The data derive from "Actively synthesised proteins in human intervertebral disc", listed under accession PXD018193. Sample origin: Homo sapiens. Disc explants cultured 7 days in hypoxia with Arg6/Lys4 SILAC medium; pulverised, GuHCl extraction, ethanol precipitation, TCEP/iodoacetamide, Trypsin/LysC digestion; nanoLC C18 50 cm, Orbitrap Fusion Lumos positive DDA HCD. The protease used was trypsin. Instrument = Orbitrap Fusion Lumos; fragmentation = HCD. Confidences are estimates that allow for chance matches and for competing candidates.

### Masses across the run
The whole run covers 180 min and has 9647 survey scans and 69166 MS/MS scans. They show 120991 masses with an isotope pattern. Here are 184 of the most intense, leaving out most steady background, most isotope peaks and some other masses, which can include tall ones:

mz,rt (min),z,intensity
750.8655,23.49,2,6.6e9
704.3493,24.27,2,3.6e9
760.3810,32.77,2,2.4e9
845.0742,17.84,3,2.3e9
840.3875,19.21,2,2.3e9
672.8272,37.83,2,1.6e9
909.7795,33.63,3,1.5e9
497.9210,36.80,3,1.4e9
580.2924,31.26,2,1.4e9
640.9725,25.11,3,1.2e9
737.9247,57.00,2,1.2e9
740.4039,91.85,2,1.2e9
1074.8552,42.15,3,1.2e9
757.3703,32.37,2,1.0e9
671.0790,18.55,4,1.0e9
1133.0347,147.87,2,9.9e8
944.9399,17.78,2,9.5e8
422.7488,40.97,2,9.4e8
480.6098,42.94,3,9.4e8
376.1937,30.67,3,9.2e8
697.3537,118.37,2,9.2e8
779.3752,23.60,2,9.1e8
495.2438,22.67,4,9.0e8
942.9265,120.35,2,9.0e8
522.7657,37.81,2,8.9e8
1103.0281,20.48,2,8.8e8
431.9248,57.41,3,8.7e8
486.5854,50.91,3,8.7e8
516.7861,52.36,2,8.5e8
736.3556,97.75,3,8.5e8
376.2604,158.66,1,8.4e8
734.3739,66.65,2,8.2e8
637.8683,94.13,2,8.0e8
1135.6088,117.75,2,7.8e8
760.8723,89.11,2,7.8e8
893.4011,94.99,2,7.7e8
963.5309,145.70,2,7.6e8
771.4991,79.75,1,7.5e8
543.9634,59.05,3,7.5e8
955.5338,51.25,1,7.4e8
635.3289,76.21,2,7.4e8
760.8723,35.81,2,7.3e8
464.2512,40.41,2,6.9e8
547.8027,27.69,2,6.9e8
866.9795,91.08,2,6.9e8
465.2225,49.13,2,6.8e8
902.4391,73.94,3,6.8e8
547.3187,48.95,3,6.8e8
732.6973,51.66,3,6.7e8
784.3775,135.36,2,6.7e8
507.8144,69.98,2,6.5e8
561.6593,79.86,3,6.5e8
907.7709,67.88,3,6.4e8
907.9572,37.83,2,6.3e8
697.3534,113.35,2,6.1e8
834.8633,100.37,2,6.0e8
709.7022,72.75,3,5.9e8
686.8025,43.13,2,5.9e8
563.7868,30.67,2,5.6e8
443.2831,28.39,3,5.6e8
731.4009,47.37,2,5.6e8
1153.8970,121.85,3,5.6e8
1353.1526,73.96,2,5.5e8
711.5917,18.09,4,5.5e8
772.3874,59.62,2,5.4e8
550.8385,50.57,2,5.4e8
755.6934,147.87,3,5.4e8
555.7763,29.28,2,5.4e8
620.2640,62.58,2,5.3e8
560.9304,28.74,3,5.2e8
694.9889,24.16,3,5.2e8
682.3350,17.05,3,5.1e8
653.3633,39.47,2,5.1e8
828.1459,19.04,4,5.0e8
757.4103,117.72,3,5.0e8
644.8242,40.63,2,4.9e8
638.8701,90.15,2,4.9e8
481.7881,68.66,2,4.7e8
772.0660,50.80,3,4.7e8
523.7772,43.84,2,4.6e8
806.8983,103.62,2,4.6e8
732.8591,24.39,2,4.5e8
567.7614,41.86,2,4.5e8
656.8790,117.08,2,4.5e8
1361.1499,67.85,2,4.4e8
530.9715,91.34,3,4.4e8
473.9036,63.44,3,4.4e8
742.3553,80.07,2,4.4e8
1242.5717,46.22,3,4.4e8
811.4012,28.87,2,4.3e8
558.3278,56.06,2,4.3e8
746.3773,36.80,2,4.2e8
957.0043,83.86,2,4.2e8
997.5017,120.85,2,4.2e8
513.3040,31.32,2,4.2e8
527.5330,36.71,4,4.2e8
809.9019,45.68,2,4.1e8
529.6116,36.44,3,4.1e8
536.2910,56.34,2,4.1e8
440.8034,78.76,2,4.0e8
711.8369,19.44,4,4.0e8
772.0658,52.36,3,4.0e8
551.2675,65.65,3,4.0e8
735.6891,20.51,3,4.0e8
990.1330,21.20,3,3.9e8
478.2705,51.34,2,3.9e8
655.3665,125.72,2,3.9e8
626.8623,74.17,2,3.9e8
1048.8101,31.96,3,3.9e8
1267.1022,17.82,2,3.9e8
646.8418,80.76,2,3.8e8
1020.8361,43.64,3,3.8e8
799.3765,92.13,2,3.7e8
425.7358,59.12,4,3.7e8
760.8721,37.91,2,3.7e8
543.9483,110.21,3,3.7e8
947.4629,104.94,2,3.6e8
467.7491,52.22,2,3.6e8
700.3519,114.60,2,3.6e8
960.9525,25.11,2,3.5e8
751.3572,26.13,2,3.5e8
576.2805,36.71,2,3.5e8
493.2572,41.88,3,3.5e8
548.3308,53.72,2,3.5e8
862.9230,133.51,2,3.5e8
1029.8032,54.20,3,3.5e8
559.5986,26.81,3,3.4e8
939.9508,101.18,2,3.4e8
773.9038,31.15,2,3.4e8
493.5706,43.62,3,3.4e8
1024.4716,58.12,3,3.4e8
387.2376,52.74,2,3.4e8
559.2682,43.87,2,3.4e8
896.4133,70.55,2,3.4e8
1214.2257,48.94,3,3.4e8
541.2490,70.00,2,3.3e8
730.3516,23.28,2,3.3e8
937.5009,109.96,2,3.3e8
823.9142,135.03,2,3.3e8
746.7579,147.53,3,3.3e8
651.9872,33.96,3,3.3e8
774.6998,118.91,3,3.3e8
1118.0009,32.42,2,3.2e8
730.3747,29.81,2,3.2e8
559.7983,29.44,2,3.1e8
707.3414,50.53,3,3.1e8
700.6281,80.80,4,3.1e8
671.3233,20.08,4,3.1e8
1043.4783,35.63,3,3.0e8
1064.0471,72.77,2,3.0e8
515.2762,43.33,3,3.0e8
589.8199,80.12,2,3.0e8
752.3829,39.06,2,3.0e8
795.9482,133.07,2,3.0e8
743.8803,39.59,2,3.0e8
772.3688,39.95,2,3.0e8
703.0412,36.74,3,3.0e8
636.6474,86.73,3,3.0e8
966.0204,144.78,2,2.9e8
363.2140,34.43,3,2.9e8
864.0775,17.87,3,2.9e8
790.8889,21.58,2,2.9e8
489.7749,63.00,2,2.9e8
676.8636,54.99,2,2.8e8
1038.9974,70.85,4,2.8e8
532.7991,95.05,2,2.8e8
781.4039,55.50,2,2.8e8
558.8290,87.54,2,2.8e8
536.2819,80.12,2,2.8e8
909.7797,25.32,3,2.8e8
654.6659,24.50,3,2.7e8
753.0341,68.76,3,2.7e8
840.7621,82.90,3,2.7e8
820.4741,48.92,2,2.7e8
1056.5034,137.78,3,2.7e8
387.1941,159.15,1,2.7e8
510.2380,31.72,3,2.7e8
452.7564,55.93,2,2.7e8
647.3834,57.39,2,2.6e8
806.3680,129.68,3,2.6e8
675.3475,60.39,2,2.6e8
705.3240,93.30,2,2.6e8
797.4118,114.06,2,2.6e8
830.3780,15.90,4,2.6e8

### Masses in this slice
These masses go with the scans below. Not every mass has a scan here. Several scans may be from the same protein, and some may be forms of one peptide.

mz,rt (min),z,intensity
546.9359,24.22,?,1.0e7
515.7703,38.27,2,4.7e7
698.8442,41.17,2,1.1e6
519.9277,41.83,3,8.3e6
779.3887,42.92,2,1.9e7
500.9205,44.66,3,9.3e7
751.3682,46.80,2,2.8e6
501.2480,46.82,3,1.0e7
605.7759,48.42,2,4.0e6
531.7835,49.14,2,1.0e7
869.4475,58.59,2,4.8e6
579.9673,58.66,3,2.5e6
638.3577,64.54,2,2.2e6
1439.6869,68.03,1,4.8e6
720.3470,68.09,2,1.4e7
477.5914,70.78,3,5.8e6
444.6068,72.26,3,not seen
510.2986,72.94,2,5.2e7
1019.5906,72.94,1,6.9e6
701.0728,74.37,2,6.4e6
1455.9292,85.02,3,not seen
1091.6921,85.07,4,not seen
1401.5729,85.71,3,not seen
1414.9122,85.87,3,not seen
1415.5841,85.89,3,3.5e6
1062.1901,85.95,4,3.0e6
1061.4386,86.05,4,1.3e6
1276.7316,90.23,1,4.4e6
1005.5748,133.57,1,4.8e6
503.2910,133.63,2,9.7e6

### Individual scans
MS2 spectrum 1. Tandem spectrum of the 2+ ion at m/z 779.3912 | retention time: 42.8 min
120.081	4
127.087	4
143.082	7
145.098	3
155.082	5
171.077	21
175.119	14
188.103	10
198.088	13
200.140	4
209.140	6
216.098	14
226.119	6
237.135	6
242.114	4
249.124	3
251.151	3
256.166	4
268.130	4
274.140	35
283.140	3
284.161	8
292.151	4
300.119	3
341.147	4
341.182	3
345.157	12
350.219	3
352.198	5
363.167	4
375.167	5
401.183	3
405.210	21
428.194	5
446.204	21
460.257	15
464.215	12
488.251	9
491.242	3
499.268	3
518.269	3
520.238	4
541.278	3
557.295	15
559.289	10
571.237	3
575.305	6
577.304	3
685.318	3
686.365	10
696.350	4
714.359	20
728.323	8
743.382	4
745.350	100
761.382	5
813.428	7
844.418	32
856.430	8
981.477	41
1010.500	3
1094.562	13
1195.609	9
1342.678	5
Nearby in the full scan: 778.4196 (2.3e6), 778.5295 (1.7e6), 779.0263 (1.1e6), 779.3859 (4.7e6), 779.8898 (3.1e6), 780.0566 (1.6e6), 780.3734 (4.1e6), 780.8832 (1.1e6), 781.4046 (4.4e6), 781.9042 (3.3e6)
Ranked matches: {"(cam)-GTFTLHVPQDTER": 0.70}
Assigned peaks: 175.119 is y1; 405.210 is y3; 520.238 is y4; 745.350 is y6; 844.418 is y7; 981.477 is y8; 491.242 is y8^2; 1094.562 is y9; 1195.609 is y10; 1342.678 is y11; 216.098 is b2; 363.167 is b3; 464.215 is b4; 577.304 is b5; 714.359 is b6; 813.428 is b7; 728.323 is y6-NH3; 198.088 is b2-H2O; 345.157 is b3-H2O; 446.204 is b4-H2O; 559.289 is b5-H2O; 696.350 is b6-H2O; 188.103 is a2; 686.365 is a6; 209.140 is int. HV-CO; 226.119 is int. PQ; 237.135 is int. HV; 249.124 is int. TF; 251.151 is int. LH; 341.147 is int. PQD; 350.219 is int. LHV; 352.198 is int. TLH; 499.268 is int. FTLH; 571.237 is int. PQDTE; 120.081 is imm. F

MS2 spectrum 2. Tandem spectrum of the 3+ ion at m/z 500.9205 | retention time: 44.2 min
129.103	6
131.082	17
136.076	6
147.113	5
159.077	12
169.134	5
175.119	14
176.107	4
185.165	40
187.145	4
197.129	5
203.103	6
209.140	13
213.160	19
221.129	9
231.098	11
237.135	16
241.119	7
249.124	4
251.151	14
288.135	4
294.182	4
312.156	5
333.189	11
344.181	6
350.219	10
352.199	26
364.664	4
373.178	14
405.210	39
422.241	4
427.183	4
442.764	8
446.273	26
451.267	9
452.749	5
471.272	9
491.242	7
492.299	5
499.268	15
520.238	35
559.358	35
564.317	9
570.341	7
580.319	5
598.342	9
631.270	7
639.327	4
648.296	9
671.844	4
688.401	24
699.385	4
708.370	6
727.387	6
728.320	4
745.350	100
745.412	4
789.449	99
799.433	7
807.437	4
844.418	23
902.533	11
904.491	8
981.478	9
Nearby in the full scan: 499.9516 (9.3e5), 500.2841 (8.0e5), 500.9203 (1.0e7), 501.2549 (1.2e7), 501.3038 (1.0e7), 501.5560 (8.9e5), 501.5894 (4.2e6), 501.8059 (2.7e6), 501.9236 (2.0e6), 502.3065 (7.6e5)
Ranked matches: {"GTFTLHVPQDTER": 0.99}
Assigned peaks: 175.119 is y1; 405.210 is y3; 520.238 is y4; 648.296 is y5; 745.350 is y6; 373.178 is y6^2; 844.418 is y7; 981.478 is y8; 491.242 is y8^2; 671.844 is y11^2; 159.077 is b2; 631.270 is y5-NH3; 728.320 is y6-NH3; 364.664 is y6-NH3^2; 288.135 is b3-H2O; 639.327 is b6-H2O; 131.082 is a2; 350.219 is int. LHV; 352.199 is int. TLH; 451.267 is int. TLHV; 499.268 is int. FTLH

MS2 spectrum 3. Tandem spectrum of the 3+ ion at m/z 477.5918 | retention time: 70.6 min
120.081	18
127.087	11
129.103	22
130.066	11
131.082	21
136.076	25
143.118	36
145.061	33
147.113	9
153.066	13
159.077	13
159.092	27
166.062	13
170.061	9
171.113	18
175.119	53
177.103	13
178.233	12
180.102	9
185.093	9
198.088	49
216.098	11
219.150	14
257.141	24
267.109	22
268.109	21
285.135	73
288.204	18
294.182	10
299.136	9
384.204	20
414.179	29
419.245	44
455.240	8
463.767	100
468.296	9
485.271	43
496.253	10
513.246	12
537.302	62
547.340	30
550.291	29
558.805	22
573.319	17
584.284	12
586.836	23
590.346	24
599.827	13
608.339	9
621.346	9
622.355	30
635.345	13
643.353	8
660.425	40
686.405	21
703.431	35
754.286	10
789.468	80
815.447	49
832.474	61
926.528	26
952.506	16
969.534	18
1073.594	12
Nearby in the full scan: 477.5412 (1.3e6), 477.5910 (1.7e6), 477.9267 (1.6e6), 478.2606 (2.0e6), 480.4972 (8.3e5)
Ranked matches: {"GSAVFHEIK(carb)MLR": 0.85}
Assigned peaks: 175.119 is y1; 288.204 is y2; 419.245 is y3; 590.346 is y4; 703.431 is y5; 832.474 is y6; 969.534 is y7; 485.271 is y7^2; 558.805 is y8^2; 608.339 is y9^2; 145.061 is b2; 216.098 is b3; 573.319 is y4-NH3; 686.405 is y5-NH3; 815.447 is y6-NH3; 952.506 is y7-NH3; 550.291 is y8-NH3^2; 599.827 is y9-NH3^2; 635.345 is y10-NH3^2; 198.088 is b3-H2O; 384.204 is int. VFH; 414.179 is int. FHE; 455.240 is int. AVFH; 513.246 is int. VFHE; 120.081 is imm. F

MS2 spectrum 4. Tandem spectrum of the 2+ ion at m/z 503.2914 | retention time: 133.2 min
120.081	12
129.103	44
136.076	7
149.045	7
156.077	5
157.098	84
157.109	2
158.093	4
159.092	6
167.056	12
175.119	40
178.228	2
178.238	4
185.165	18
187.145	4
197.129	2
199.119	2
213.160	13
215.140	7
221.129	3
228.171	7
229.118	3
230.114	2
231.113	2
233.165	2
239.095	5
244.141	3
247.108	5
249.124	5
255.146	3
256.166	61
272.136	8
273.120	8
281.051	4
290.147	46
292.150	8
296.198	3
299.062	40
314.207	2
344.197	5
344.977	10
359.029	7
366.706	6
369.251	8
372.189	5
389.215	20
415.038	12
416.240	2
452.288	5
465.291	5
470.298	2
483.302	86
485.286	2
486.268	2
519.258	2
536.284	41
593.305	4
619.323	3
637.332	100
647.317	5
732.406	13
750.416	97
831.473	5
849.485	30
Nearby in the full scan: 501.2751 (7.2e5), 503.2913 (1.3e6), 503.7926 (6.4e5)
Ranked matches: {"(carb)-LVLTFVDR": 0.90}
Assigned peaks: 175.119 is y1; 290.147 is y2; 389.215 is y3; 536.284 is y4; 637.332 is y5; 750.416 is y6; 849.485 is y7; 157.098 is b1; 256.166 is b2; 369.251 is b3; 470.298 is b4; 157.109 is y1-H2O; 158.093 is y1-NH3; 272.136 is y2-H2O; 273.120 is y2-NH3; 372.189 is y3-NH3; 519.258 is y4-NH3; 619.323 is y5-H2O; 732.406 is y6-H2O; 366.706 is y6-H2O^2; 416.240 is y7-H2O^2; 452.288 is b4-H2O; 129.103 is a1; 228.171 is a2; 185.165 is int. VL-CO; 187.145 is int. LT-CO; 197.129 is int. LT-H2O; 213.160 is int. VL; 215.140 is int. LT; 221.129 is int. TF-CO; 231.113 is int. TF-H2O; 249.124 is int. TF; 296.198 is int. VLT-H2O; 314.207 is int. VLT; 120.081 is imm. F

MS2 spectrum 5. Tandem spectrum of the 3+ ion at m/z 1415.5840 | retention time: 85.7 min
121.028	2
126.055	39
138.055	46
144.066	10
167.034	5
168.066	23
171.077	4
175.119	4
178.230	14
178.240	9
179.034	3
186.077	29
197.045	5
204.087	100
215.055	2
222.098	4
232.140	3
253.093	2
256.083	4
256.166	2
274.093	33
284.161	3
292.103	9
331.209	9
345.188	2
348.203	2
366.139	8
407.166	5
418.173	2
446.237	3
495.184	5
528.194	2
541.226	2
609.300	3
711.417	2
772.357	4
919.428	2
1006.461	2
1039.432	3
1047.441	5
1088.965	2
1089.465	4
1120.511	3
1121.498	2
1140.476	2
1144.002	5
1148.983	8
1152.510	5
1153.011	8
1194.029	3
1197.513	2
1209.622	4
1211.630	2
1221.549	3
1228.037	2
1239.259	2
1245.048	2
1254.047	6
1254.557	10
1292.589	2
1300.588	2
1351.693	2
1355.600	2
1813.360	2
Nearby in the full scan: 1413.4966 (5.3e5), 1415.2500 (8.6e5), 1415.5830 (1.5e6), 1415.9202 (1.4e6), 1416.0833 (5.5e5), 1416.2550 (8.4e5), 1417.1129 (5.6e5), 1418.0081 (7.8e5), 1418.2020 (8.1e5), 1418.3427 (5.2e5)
Ranked matches: {"LPHDC(cam)FQNATNSFYYDVGR carrying about 1940 Da of N-glycan of unsettled composition, taking the precursor as the M+1 isotope peak": 0.90}
Assigned peaks: 175.119 is y1; 232.140 is y2; 331.209 is y3; 446.237 is y4; 609.300 is y5; 772.357 is y6; 919.428 is y7; 1006.461 is y8; 1120.511 is y9; 1221.549 is y10; 1292.589 is y11; 1047.441 is y17^2; 348.203 is b3; 138.055 is HexNAc fragment; 144.066 is HexNAc fragment; 168.066 is HexNAc-2H2O; 186.077 is HexNAc-H2O; 204.087 is HexNAc; 366.139 is HexHexNAc; 528.194 is Hex2HexNAc; 1152.510 is Y0^2; 1254.047 is Y1^2; 1355.600 is Y2^2; 253.093 is int. HD; 541.226 is int. YYDV; 1153.011 is Y0^2 M+1; 1254.557 is Y1^2 M+1

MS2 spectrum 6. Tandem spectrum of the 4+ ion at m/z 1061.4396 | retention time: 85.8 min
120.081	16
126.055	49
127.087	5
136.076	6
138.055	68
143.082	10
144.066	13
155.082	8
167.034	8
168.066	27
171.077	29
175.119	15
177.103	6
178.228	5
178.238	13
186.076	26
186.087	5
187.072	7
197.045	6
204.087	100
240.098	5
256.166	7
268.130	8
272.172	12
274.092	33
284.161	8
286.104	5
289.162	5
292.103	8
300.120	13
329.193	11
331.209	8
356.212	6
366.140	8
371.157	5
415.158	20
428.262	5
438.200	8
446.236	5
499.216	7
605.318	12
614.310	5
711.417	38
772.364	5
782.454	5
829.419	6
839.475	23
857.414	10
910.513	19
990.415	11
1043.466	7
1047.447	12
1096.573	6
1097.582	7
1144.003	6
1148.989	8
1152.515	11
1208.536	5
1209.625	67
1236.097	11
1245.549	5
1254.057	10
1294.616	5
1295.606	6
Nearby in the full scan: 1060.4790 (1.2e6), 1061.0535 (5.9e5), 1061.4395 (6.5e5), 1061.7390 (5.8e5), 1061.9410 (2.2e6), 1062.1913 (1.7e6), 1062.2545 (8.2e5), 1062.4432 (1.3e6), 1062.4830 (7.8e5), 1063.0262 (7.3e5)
Ranked matches: {"LPHDC(cam)FQNATNSFYYDVGR, glycosylated (about 1939 Da of glycan, composition uncertain)": 0.90}
Assigned peaks: 175.119 is y1; 331.209 is y3; 446.236 is y4; 772.364 is y6; 1047.447 is y17^2; 138.055 is HexNAc fragment; 144.066 is HexNAc fragment; 168.066 is HexNAc-2H2O; 186.076 is HexNAc-H2O; 204.087 is HexNAc; 274.092 is NeuAc-H2O; 292.103 is NeuAc; 366.140 is HexHexNAc; 1152.515 is Y0^2; 1254.057 is Y1^2; 186.087 is int. NA; 120.081 is imm. F; 136.076 is imm. Y

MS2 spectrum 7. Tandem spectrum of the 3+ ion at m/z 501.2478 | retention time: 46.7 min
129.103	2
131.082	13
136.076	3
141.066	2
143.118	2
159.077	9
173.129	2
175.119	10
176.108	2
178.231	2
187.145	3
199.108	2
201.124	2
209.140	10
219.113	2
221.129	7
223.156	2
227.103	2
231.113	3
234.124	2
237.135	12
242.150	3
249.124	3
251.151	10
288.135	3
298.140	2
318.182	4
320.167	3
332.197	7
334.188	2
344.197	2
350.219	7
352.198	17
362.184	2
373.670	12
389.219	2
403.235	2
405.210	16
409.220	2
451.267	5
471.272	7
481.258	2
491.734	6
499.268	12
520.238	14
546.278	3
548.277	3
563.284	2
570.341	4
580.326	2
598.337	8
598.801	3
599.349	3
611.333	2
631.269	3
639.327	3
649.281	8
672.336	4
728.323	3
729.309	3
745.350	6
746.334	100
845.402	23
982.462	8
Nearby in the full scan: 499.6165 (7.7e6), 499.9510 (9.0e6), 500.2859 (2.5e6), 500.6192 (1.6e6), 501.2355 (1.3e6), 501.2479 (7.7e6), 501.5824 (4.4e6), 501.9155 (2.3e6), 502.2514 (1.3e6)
Relative to scan 2, the neutral mass is about 0.98 Da heavier. Shared peaks include scan 2's b2, y1, y3 and y4. Shifted by that mass, divided by the ion's charge: scan 2's y5 to 649.281, y6 to 746.334, y6^2 to 373.670, y7 to 845.402, y8 to 982.462.
Ranked matches: {"GTFTLHVPQ(deam)DTER": 0.99}
Assigned peaks: 175.119 is y1; 405.210 is y3; 520.238 is y4; 649.281 is y5; 746.334 is y6; 373.670 is y6^2; 845.402 is y7; 982.462 is y8; 491.734 is y8^2; 548.277 is y9^2; 598.801 is y10^2; 672.336 is y11^2; 159.077 is b2; 631.269 is y5-H2O; 728.323 is y6-H2O; 729.309 is y6-NH3; 141.066 is b2-H2O; 288.135 is b3-H2O; 639.327 is b6-H2O; 320.167 is b6-H2O^2; 131.082 is a2; 199.108 is int. PQ(deam)-CO; 209.140 is int. HV-CO; 221.129 is int. TF-CO; 223.156 is int. LH-CO; 227.103 is int. PQ(deam); 231.113 is int. TF-H2O; 237.135 is int. HV; 249.124 is int. TF; 251.151 is int. LH; 334.188 is int. HVP; 350.219 is int. LHV; 352.198 is int. TLH; 451.267 is int. TLHV; 499.268 is int. FTLH

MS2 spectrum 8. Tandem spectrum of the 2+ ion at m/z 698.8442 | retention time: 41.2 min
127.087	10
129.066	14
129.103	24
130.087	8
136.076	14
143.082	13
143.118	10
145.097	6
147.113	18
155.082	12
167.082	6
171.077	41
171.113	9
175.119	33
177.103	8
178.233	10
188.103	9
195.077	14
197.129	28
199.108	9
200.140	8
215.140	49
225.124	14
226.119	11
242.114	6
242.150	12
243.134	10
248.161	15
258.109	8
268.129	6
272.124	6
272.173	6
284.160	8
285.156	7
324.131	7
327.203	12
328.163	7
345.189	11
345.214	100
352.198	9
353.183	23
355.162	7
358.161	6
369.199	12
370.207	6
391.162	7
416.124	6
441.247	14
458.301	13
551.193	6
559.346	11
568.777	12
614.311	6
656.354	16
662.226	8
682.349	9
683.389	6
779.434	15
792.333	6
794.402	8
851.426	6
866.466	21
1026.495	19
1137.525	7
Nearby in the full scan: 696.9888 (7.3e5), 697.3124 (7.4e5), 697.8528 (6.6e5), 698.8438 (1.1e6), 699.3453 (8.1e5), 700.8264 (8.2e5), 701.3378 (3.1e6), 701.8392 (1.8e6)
Ranked matches: {"EIQC(cam)SGYTLPTK": 0.99}
Assigned peaks: 147.113 is y1; 248.161 is y2; 345.214 is y3; 458.301 is y4; 559.346 is y5; 779.434 is y7; 866.466 is y8; 1026.495 is y9; 243.134 is b2; 129.103 is y1-H2O; 130.087 is y1-NH3; 327.203 is y3-H2O; 1137.525 is y10-NH3; 568.777 is y10-H2O^2; 225.124 is b2-H2O; 353.183 is b3-H2O; 215.140 is a2; 171.113 is int. PT-CO; 199.108 is int. PT; 242.150 is int. IQ; 136.076 is imm. Y

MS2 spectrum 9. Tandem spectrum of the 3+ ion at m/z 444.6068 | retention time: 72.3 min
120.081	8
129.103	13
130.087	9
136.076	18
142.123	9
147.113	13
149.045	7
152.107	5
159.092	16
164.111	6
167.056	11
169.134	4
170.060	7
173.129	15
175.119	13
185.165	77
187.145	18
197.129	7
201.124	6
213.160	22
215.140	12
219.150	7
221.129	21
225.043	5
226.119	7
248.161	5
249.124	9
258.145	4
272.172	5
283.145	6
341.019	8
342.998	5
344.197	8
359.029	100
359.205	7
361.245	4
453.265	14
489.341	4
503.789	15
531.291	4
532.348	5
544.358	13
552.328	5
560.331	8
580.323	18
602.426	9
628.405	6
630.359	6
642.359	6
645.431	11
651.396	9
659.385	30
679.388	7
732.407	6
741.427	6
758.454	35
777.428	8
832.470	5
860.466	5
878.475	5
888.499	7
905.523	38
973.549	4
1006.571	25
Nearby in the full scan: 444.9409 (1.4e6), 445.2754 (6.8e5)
Ranked matches: {"LVLTFVDRLQK": 0.99}
Assigned peaks: 147.113 is y1; 544.358 is y4; 659.385 is y5; 758.454 is y6; 905.523 is y7; 453.265 is y7^2; 1006.571 is y8; 503.789 is y8^2; 560.331 is y9^2; 213.160 is b2; 129.103 is y1-H2O; 130.087 is y1-NH3; 258.145 is y2-NH3; 642.359 is y5-NH3; 741.427 is y6-NH3; 888.499 is y7-NH3; 185.165 is a2; 187.145 is int. LT-CO; 197.129 is int. LT-H2O; 215.140 is int. LT; 221.129 is int. TF-CO; 249.124 is int. TF; 120.081 is imm. F

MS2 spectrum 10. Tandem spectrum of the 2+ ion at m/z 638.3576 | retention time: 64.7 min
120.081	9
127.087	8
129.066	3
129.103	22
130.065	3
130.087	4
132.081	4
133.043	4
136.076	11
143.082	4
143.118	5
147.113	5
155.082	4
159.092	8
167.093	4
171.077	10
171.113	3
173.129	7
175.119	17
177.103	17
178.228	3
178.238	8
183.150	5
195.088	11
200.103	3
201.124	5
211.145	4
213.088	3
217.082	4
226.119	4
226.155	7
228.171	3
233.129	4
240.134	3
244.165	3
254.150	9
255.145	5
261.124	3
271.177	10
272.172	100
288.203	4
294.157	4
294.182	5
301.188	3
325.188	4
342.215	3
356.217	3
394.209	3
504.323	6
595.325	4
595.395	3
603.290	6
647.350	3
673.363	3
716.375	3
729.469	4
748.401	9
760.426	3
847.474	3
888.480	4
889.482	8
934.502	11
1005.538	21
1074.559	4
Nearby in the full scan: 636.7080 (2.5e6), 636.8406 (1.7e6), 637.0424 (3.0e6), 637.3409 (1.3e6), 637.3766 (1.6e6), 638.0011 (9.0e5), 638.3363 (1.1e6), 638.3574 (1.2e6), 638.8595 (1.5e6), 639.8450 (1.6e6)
Ranked matches: {"(carb)-VKASVTFLDPR": 0.85}
Assigned peaks: 175.119 is y1; 272.172 is y2; 647.350 is y5; 748.401 is y6; 847.474 is y7; 934.502 is y8; 1005.538 is y9; 143.082 is b1; 271.177 is b2; 342.215 is b3; 255.145 is y2-NH3; 254.150 is b2-NH3; 325.188 is b3-NH3; 173.129 is int. VT-CO; 201.124 is int. VT; 213.088 is int. DP; 120.081 is imm. F

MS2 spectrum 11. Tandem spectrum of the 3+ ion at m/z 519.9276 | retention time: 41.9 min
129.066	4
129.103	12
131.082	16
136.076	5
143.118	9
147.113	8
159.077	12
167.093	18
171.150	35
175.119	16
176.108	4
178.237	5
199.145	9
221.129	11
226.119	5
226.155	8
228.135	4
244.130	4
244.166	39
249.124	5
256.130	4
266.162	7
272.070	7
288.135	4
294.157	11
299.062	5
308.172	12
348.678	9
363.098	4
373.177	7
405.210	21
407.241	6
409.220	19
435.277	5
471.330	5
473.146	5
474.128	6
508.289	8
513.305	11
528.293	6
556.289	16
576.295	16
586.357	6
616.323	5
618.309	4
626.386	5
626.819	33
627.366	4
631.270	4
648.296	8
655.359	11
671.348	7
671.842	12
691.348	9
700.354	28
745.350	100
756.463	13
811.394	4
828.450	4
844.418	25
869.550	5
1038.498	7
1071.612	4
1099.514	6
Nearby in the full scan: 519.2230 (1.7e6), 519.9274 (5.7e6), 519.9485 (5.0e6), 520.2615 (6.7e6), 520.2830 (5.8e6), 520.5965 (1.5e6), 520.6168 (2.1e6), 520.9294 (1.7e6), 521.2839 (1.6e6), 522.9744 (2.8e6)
Compared with scan 2, the neutral mass is about 57.02 Da heavier. The peaks in common include that scan's b2, y1, y3, y5, y6, y6^2 and y7. Shifted by that mass, divided by the ion's charge: scan 2's y8 to 1038.498, y11^2 to 700.354.
Ranked matches: {"GTFTLH(cam)VPQDTER": 0.90}
Assigned peaks: 175.119 is y1; 405.210 is y3; 648.296 is y5; 745.350 is y6; 373.177 is y6^2; 844.418 is y7; 1038.498 is y8; 576.295 is y9^2; 626.819 is y10^2; 700.354 is y11^2; 159.077 is b2; 631.270 is y5-NH3; 618.309 is y10-NH3^2; 691.348 is y11-H2O^2; 288.135 is b3-H2O; 348.678 is b6-H2O^2; 131.082 is a2; 221.129 is int. TF-CO; 226.119 is int. PQ; 249.124 is int. TF; 266.162 is int. H(cam)V-CO; 294.157 is int. H(cam)V; 308.172 is int. LH(cam); 407.241 is int. LH(cam)V; 409.220 is int. TLH(cam); 508.289 is int. TLH(cam)V; 556.289 is int. FTLH(cam)

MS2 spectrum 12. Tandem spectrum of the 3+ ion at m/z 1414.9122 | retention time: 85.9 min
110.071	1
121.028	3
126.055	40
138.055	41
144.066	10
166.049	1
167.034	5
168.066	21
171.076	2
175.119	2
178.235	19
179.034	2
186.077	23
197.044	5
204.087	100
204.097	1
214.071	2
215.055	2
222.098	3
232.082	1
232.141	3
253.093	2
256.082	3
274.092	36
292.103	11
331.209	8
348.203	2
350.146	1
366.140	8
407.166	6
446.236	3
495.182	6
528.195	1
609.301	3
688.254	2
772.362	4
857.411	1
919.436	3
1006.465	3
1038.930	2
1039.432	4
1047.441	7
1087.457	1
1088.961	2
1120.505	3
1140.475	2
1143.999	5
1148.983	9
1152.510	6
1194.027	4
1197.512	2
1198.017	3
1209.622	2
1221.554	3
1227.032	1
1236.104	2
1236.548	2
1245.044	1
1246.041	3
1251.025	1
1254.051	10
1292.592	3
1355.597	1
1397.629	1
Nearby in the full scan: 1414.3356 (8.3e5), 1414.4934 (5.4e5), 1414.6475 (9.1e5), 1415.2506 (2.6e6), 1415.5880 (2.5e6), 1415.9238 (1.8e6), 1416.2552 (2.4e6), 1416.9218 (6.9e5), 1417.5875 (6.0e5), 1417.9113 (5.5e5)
Ranked matches: {"LPHDC(cam)FQNATNSFYYDVGR carrying about 1939 Da of N-glycan of unsettled composition": 0.90}
Assigned peaks: 175.119 is y1; 232.141 is y2; 331.209 is y3; 446.236 is y4; 609.301 is y5; 772.362 is y6; 919.436 is y7; 1006.465 is y8; 1120.505 is y9; 1221.554 is y10; 1292.592 is y11; 1047.441 is y17^2; 348.203 is b3; 1038.930 is y17-NH3^2; 1087.457 is y18-NH3^2; 138.055 is HexNAc fragment; 144.066 is HexNAc fragment; 168.066 is HexNAc-2H2O; 186.077 is HexNAc-H2O; 204.087 is HexNAc; 274.092 is NeuAc-H2O; 292.103 is NeuAc; 366.140 is HexHexNAc; 528.195 is Hex2HexNAc; 1152.510 is Y0^2; 1254.051 is Y1^2; 1355.597 is Y2^2; 253.093 is int. HD; 350.146 is int. PHD; 110.071 is imm. H; 1039.432 is y17-NH3^2 M+1

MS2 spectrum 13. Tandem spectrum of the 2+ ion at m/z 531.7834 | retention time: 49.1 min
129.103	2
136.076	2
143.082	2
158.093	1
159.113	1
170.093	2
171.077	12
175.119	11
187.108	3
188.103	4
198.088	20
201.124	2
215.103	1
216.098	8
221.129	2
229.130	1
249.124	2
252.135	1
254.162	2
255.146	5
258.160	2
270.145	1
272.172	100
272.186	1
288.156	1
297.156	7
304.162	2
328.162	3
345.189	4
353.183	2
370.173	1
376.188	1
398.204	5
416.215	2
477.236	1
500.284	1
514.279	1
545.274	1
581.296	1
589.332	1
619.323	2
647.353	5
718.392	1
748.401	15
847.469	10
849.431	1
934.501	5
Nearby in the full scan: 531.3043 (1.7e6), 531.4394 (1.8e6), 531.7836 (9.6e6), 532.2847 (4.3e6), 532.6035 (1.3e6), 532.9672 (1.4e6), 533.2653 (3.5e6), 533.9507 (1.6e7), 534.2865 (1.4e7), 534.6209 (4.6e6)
Relative to scan 10, the neutral mass is about 213.15 Da lighter. Shared peaks include that scan's y1, y2, y5, y6, y7 and y8.
Ranked matches: {"(cam)-ASVTFLDPR": 0.90}
Assigned peaks: 175.119 is y1; 272.172 is y2; 500.284 is y4; 647.353 is y5; 748.401 is y6; 847.469 is y7; 934.501 is y8; 216.098 is b2; 416.215 is b4; 158.093 is y1-NH3; 254.162 is y2-H2O; 255.146 is y2-NH3; 370.173 is y3-NH3; 198.088 is b2-H2O; 297.156 is b3-H2O; 398.204 is b4-H2O; 545.274 is b5-H2O; 188.103 is a2; 159.113 is int. SV-CO; 187.108 is int. SV; 201.124 is int. VT; 221.129 is int. TF-CO; 249.124 is int. TF; 270.145 is int. SVT-H2O; 288.156 is int. SVT; 376.188 is int. FLD; 477.236 is int. TFLD

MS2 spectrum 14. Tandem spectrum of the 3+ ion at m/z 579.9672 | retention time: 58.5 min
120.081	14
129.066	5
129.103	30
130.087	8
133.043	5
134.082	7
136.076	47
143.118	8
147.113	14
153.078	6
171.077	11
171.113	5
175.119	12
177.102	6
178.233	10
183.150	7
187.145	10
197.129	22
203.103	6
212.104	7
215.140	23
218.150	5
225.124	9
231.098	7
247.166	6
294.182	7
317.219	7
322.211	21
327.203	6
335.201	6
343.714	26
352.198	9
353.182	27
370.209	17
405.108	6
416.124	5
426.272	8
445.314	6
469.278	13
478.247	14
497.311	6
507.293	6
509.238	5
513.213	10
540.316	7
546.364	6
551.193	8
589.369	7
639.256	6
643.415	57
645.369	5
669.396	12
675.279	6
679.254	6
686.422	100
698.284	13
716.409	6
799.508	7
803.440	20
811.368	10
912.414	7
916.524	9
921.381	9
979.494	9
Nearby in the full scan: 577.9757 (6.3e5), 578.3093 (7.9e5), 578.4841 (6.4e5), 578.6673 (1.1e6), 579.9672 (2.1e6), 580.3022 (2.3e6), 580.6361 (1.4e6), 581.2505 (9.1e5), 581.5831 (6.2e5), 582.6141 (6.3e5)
Compared with scan 8, this peptide measures about 341.21 Da heavier. The peaks in common include that scan's y1. Shifted by that mass: that scan's y2 to 589.369 (y5 here), y3 to 686.422 (y6 here), y4 to 799.508 (y7 here).
Ranked matches: {"EIQC(cam)SGYTLPTK(carb)VAK": 0.90}
Assigned peaks: 147.113 is y1; 218.150 is y2; 317.219 is y3; 589.369 is y5; 686.422 is y6; 343.714 is y6^2; 799.508 is y7; 675.279 is b6; 129.103 is y1-H2O; 130.087 is y1-NH3; 669.396 is y6-NH3; 335.201 is y6-NH3^2; 225.124 is b2-H2O; 353.182 is b3-H2O; 513.213 is b4-H2O; 921.381 is b8-H2O; 215.140 is a2; 143.118 is int. VA-CO; 171.113 is int. VA; 352.198 is int. PTK(carb)-H2O; 370.209 is int. PTK(carb); 469.278 is int. PTK(carb)V; 540.316 is int. PTK(carb)VA; 133.043 is imm. C(cam); 136.076 is imm. Y

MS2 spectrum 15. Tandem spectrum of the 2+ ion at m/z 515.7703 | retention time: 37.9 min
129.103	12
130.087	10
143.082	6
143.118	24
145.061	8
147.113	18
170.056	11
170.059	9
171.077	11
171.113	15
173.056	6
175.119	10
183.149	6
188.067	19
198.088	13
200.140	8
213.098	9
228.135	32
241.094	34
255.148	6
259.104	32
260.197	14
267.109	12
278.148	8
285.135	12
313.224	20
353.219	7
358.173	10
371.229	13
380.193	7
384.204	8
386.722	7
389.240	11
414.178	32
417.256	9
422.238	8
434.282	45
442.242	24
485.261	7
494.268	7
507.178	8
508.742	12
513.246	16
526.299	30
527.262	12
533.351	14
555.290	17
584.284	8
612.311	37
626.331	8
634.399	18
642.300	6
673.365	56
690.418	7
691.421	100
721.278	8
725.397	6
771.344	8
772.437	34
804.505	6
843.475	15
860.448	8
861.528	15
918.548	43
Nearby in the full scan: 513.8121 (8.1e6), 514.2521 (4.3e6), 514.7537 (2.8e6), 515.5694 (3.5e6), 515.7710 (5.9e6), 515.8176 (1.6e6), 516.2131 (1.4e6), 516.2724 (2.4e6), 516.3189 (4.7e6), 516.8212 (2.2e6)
Ranked matches: {"(carb)-GSAVFHEIK": 0.85}
Assigned peaks: 147.113 is y1; 260.197 is y2; 389.240 is y3; 526.299 is y4; 673.365 is y5; 772.437 is y6; 386.722 is y6^2; 843.475 is y7; 422.238 is y7^2; 188.067 is b2; 259.104 is b3; 358.173 is b4; 642.300 is b6; 771.344 is b7; 129.103 is y1-H2O; 130.087 is y1-NH3; 371.229 is y3-H2O; 170.056 is b2-H2O; 241.094 is b3-H2O; 380.193 is int. HEI; 384.204 is int. VFH; 414.178 is int. FHE; 513.246 is int. VFHE; 527.262 is int. FHEI

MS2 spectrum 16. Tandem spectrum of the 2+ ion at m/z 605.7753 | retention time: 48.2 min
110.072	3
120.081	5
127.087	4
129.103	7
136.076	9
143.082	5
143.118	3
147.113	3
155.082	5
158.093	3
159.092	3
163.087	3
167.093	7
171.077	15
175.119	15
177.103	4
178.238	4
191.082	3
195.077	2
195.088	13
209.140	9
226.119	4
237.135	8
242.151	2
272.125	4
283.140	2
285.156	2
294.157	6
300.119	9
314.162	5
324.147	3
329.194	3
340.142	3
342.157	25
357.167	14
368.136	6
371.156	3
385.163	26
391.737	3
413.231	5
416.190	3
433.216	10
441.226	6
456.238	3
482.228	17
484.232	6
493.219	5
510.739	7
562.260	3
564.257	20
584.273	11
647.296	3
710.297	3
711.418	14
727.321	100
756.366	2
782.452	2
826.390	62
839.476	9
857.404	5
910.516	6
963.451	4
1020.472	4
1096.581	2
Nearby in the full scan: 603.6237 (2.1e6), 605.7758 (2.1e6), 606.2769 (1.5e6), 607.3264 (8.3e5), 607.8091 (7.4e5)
Ranked matches: {"(carb)-FGHVYMGNSR": 0.90}
Assigned peaks: 175.119 is y1; 433.216 is y4; 564.257 is y5; 727.321 is y6; 826.390 is y7; 963.451 is y8; 482.228 is y8^2; 1020.472 is y9; 510.739 is y9^2; 191.082 is b1; 385.163 is b3; 484.232 is b4; 647.296 is b5; 158.093 is y1-NH3; 416.190 is y4-NH3; 710.297 is y6-NH3; 163.087 is a1; 357.167 is a3; 456.238 is a4; 167.093 is int. GH-CO; 195.088 is int. GH; 209.140 is int. HV-CO; 237.135 is int. HV; 294.157 is int. GHV; 110.072 is imm. H; 120.081 is imm. F; 136.076 is imm. Y

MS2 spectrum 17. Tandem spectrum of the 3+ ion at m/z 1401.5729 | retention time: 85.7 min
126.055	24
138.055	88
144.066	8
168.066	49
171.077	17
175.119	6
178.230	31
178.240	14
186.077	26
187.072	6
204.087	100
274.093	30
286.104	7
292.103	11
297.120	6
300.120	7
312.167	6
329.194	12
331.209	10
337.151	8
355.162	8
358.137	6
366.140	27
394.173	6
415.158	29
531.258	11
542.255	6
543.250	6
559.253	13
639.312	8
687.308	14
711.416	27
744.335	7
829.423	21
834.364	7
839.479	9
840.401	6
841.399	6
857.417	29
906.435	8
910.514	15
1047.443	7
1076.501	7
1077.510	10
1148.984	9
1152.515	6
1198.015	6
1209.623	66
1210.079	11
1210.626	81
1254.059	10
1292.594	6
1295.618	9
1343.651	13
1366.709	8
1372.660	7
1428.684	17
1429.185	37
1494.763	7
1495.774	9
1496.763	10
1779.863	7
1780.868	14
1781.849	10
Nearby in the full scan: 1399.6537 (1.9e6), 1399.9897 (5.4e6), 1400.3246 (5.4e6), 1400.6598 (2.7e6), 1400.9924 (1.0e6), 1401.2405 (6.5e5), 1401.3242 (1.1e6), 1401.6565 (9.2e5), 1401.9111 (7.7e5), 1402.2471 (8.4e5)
Ranked matches: {"LPHDC(cam)FQNATNSFYYDVGR, glycosylated (about 1899 Da of glycan, composition uncertain)": 0.90}
Assigned peaks: 175.119 is y1; 331.209 is y3; 1292.594 is y11; 1047.443 is y17^2; 138.055 is HexNAc fragment; 144.066 is HexNAc fragment; 168.066 is HexNAc-2H2O; 186.077 is HexNAc-H2O; 204.087 is HexNAc; 366.140 is HexHexNAc; 1152.515 is Y0^2; 1254.059 is Y1^2

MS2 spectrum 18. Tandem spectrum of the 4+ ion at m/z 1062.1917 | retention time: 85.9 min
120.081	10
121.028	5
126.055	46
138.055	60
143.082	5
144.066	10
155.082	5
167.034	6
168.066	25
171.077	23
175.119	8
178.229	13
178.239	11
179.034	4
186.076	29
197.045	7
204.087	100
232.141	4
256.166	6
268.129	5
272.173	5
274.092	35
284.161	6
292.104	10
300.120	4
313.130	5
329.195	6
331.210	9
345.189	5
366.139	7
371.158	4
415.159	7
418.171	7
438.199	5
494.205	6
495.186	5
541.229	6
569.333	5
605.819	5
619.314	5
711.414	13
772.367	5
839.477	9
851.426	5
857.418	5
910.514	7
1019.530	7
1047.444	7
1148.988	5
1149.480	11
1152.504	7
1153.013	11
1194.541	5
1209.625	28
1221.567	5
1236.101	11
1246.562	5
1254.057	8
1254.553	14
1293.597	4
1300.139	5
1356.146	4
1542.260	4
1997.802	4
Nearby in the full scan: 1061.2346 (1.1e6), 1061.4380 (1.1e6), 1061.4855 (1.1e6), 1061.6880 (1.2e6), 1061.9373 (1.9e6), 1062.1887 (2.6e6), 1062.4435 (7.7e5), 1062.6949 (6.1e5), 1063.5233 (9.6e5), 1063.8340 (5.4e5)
Ranked matches: {"LPHDC(cam)FQNATNSFYYDVGR plus an N-glycan near 1940 Da; its composition is open, taking the precursor as the M+2 isotope peak": 0.90}
Assigned peaks: 175.119 is y1; 232.141 is y2; 331.210 is y3; 772.367 is y6; 1221.567 is y10; 1047.444 is y17^2; 138.055 is HexNAc fragment; 144.066 is HexNAc fragment; 168.066 is HexNAc-2H2O; 186.076 is HexNAc-H2O; 204.087 is HexNAc; 366.139 is HexHexNAc; 1152.504 is Y0^2; 1254.057 is Y1^2; 541.229 is int. YYDV; 120.081 is imm. F; 1153.013 is Y0^2 M+1; 1254.553 is Y1^2 M+1

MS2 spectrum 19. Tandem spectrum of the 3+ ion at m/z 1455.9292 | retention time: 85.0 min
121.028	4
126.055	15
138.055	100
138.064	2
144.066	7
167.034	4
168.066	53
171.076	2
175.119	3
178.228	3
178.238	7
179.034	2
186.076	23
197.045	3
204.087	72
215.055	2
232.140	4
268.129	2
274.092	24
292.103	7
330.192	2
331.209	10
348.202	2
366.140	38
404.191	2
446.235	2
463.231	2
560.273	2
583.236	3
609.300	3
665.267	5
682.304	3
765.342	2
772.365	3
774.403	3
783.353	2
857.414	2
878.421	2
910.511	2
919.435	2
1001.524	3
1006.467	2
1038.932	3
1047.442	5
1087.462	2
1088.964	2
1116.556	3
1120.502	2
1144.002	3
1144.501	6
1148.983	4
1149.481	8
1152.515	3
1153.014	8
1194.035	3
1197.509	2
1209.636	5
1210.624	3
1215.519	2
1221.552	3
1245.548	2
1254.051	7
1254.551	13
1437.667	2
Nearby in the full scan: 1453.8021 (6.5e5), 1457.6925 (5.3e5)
Ranked matches: {"LPHDC(cam)FQNATNSFYYDVGR with an N-glycan of about 2061 Da, composition not settled, taking the precursor as the M+1 isotope peak": 0.90}
Assigned peaks: 175.119 is y1; 232.140 is y2; 331.209 is y3; 446.235 is y4; 609.300 is y5; 772.365 is y6; 919.435 is y7; 1006.467 is y8; 1120.502 is y9; 1221.552 is y10; 1047.442 is y17^2; 348.202 is b3; 463.231 is b4; 1038.932 is y17-NH3^2; 1087.462 is y18-NH3^2; 330.192 is b3-H2O; 138.055 is HexNAc fragment; 144.066 is HexNAc fragment; 168.066 is HexNAc-2H2O; 186.076 is HexNAc-H2O; 204.087 is HexNAc; 366.140 is HexHexNAc; 1152.515 is Y0^2; 1254.051 is Y1^2; 1153.014 is Y0^2 M+1; 1254.551 is Y1^2 M+1

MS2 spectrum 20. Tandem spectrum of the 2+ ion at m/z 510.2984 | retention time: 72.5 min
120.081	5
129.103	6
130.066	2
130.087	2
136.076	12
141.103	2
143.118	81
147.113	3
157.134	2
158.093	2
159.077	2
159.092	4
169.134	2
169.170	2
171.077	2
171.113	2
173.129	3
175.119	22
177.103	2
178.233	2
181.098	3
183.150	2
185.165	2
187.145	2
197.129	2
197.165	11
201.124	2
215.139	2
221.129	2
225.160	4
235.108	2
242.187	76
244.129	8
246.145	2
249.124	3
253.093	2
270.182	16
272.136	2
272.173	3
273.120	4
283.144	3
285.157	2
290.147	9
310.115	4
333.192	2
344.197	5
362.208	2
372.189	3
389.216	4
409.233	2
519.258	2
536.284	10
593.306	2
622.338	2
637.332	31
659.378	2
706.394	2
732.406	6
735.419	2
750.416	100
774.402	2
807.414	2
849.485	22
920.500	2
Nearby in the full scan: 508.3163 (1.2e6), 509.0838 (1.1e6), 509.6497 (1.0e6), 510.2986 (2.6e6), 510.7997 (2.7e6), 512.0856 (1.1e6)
Relative to scan 4, the neutral mass is about 14.01 Da heavier. Shared peaks include that scan's y1, y2, y3, y4, y5, y6 and y7. Moved by the same mass: that scan's b1 to 171.113, b2 to 270.182.
Ranked matches: {"(cam)-LVLTFVDR": 0.90}
Assigned peaks: 175.119 is y1; 290.147 is y2; 389.216 is y3; 536.284 is y4; 637.332 is y5; 750.416 is y6; 849.485 is y7; 171.113 is b1; 270.182 is b2; 158.093 is y1-NH3; 272.136 is y2-H2O; 273.120 is y2-NH3; 372.189 is y3-NH3; 519.258 is y4-NH3; 732.406 is y6-H2O; 143.118 is a1; 242.187 is a2; 187.145 is int. LT-CO; 197.129 is int. LT-H2O; 215.139 is int. LT; 221.129 is int. TF-CO; 249.124 is int. TF; 344.197 is int. LTF-H2O; 362.208 is int. LTF; 120.081 is imm. F

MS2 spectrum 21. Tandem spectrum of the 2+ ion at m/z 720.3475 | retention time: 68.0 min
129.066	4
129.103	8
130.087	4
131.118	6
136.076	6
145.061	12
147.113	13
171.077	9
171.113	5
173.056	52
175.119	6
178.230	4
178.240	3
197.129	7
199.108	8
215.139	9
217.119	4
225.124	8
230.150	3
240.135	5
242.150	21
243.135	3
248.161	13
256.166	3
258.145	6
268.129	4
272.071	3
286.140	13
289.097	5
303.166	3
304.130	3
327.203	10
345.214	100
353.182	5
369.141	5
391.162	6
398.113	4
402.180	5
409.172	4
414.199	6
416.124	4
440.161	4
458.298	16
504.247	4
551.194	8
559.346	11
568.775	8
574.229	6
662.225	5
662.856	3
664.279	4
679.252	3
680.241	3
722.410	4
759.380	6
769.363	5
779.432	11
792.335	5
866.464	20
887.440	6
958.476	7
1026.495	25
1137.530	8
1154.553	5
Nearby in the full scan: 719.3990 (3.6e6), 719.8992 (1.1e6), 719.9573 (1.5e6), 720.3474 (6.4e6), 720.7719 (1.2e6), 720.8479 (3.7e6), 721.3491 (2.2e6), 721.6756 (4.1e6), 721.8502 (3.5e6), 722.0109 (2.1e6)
Relative to scan 8, this peptide measures about 43.01 Da heavier. Recurring here: scan 8's y1, y2, y3, y4, y5, y7, y8 and y9. Shifted by that mass: scan 8's b2 to 286.140.
Ranked matches: {"(carb)-EIQC(cam)SGYTLPTK": 0.90}
Assigned peaks: 147.113 is y1; 248.161 is y2; 345.214 is y3; 458.298 is y4; 559.346 is y5; 722.410 is y6; 779.432 is y7; 866.464 is y8; 1026.495 is y9; 1154.553 is y10; 173.056 is b1; 286.140 is b2; 414.199 is b3; 574.229 is b4; 129.103 is y1-H2O; 130.087 is y1-NH3; 230.150 is y2-H2O; 327.203 is y3-H2O; 1137.530 is y10-NH3; 568.775 is y10-H2O^2; 268.129 is b2-H2O; 145.061 is a1; 258.145 is a2; 171.113 is int. PT-CO; 197.129 is int. TL-H2O; 199.108 is int. PT; 215.139 is int. TL; 242.150 is int. IQ; 289.097 is int. QC(cam); 402.180 is int. IQC(cam); 409.172 is int. SGYT; 136.076 is imm. Y

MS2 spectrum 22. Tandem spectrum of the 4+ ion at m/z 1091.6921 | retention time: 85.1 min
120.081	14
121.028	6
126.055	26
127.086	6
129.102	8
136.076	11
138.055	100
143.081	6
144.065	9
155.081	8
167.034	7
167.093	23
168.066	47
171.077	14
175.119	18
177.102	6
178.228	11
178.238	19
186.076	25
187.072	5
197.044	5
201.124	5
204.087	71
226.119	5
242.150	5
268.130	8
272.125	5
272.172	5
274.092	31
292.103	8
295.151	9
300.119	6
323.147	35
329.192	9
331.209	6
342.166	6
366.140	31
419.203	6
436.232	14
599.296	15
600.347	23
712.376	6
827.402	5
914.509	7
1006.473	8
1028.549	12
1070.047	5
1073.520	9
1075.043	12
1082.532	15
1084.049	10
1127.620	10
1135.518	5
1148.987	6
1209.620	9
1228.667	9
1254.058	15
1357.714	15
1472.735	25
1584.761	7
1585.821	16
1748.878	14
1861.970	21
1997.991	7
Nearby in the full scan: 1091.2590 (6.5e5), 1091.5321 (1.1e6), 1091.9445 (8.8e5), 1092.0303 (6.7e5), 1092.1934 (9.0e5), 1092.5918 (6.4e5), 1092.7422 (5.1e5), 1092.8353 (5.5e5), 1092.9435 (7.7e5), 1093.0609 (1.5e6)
Ranked matches: unassigned

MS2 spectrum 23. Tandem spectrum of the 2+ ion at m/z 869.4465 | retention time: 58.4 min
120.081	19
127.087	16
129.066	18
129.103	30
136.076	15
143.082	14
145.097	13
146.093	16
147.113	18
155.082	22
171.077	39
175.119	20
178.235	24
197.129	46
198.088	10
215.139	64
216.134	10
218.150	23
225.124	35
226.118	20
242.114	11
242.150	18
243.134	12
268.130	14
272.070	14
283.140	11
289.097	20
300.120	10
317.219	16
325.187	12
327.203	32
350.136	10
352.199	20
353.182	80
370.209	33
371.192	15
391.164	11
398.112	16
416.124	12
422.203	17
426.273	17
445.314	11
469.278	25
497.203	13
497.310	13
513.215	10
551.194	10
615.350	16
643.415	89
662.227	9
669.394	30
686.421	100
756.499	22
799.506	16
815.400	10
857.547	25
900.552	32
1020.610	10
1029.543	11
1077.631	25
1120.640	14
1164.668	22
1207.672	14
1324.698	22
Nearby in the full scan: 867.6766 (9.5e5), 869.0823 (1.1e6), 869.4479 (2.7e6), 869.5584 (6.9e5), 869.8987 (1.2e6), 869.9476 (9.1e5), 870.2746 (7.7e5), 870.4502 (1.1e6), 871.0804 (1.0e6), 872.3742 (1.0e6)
The same neutral mass and time as scan 14, whose y2, y3, y6 and y7 are here too. So it is probably the same peptide, though this scan can't settle it alone.
Ranked matches: no peptide assigned

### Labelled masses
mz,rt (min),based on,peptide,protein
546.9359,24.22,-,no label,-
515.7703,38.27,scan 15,(carb)-GSAVFHEIK,CILP
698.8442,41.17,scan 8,EIQC(cam)SGYTLPTK,CILP
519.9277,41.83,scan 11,GTFTLH(cam)VPQDTER,CILP
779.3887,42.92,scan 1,(cam)-GTFTLHVPQDTER (uncertain),"CILP, if the peptide is right"
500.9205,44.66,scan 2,GTFTLHVPQDTER,CILP
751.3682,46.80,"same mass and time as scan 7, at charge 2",GTFTLHVPQ(deam)DTER,CILP
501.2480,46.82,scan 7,GTFTLHVPQ(deam)DTER,CILP
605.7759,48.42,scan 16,(carb)-FGHVYMGNSR,CILP
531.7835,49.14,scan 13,(cam)-ASVTFLDPR,CILP
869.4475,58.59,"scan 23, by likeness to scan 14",EIQC(cam)SGYTLPTK(carb)VAK,CILP
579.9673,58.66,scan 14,EIQC(cam)SGYTLPTK(carb)VAK,CILP
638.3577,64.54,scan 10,(carb)-VKASVTFLDPR,CILP
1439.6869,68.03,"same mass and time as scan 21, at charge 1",(carb)-EIQC(cam)SGYTLPTK,CILP
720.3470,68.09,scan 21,(carb)-EIQC(cam)SGYTLPTK,CILP
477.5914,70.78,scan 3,GSAVFHEIK(carb)MLR,CILP
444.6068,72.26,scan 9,LVLTFVDRLQK,CILP
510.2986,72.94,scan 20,(cam)-LVLTFVDR,CILP
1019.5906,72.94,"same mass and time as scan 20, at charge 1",(cam)-LVLTFVDR,CILP
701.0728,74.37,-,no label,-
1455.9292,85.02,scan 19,"LPHDC(cam)FQNATNSFYYDVGR plus an N-glycan near 2061 Da; its composition is open, taking the precursor as the M+1 isotope peak",CILP
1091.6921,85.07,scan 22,no label,-
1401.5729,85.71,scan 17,LPHDC(cam)FQNATNSFYYDVGR plus an N-glycan near 1899 Da; its composition is open,CILP
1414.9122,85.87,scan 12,LPHDC(cam)FQNATNSFYYDVGR carrying about 1939 Da of N-glycan of unsettled composition,CILP
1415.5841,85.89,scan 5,"LPHDC(cam)FQNATNSFYYDVGR, glycosylated (about 1940 Da of glycan, composition uncertain), taking the precursor as the M+1 isotope peak",CILP
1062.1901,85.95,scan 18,"LPHDC(cam)FQNATNSFYYDVGR plus an N-glycan near 1940 Da; its composition is open, taking the precursor as the M+2 isotope peak",CILP
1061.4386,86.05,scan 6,"LPHDC(cam)FQNATNSFYYDVGR, glycosylated (about 1939 Da of glycan, composition uncertain)",CILP
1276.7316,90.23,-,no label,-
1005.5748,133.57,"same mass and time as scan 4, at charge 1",(carb)-LVLTFVDR,CILP
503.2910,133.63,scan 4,(carb)-LVLTFVDR,CILP

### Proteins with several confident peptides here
- Scans 2, 3, 4, 5, 6, 7, 8, 9, 10, 11, 12, 13, 14, 15, 16, 17, 18, 19, 20 and 21: 11 peptides of Cartilage intermediate layer protein 1 (CILP, O75339). These scans cover residues 413-431, 464-478, 507-516, 524-547, 561-572 and 620-630 of its 1184 residues. Scan 1 may belong here too.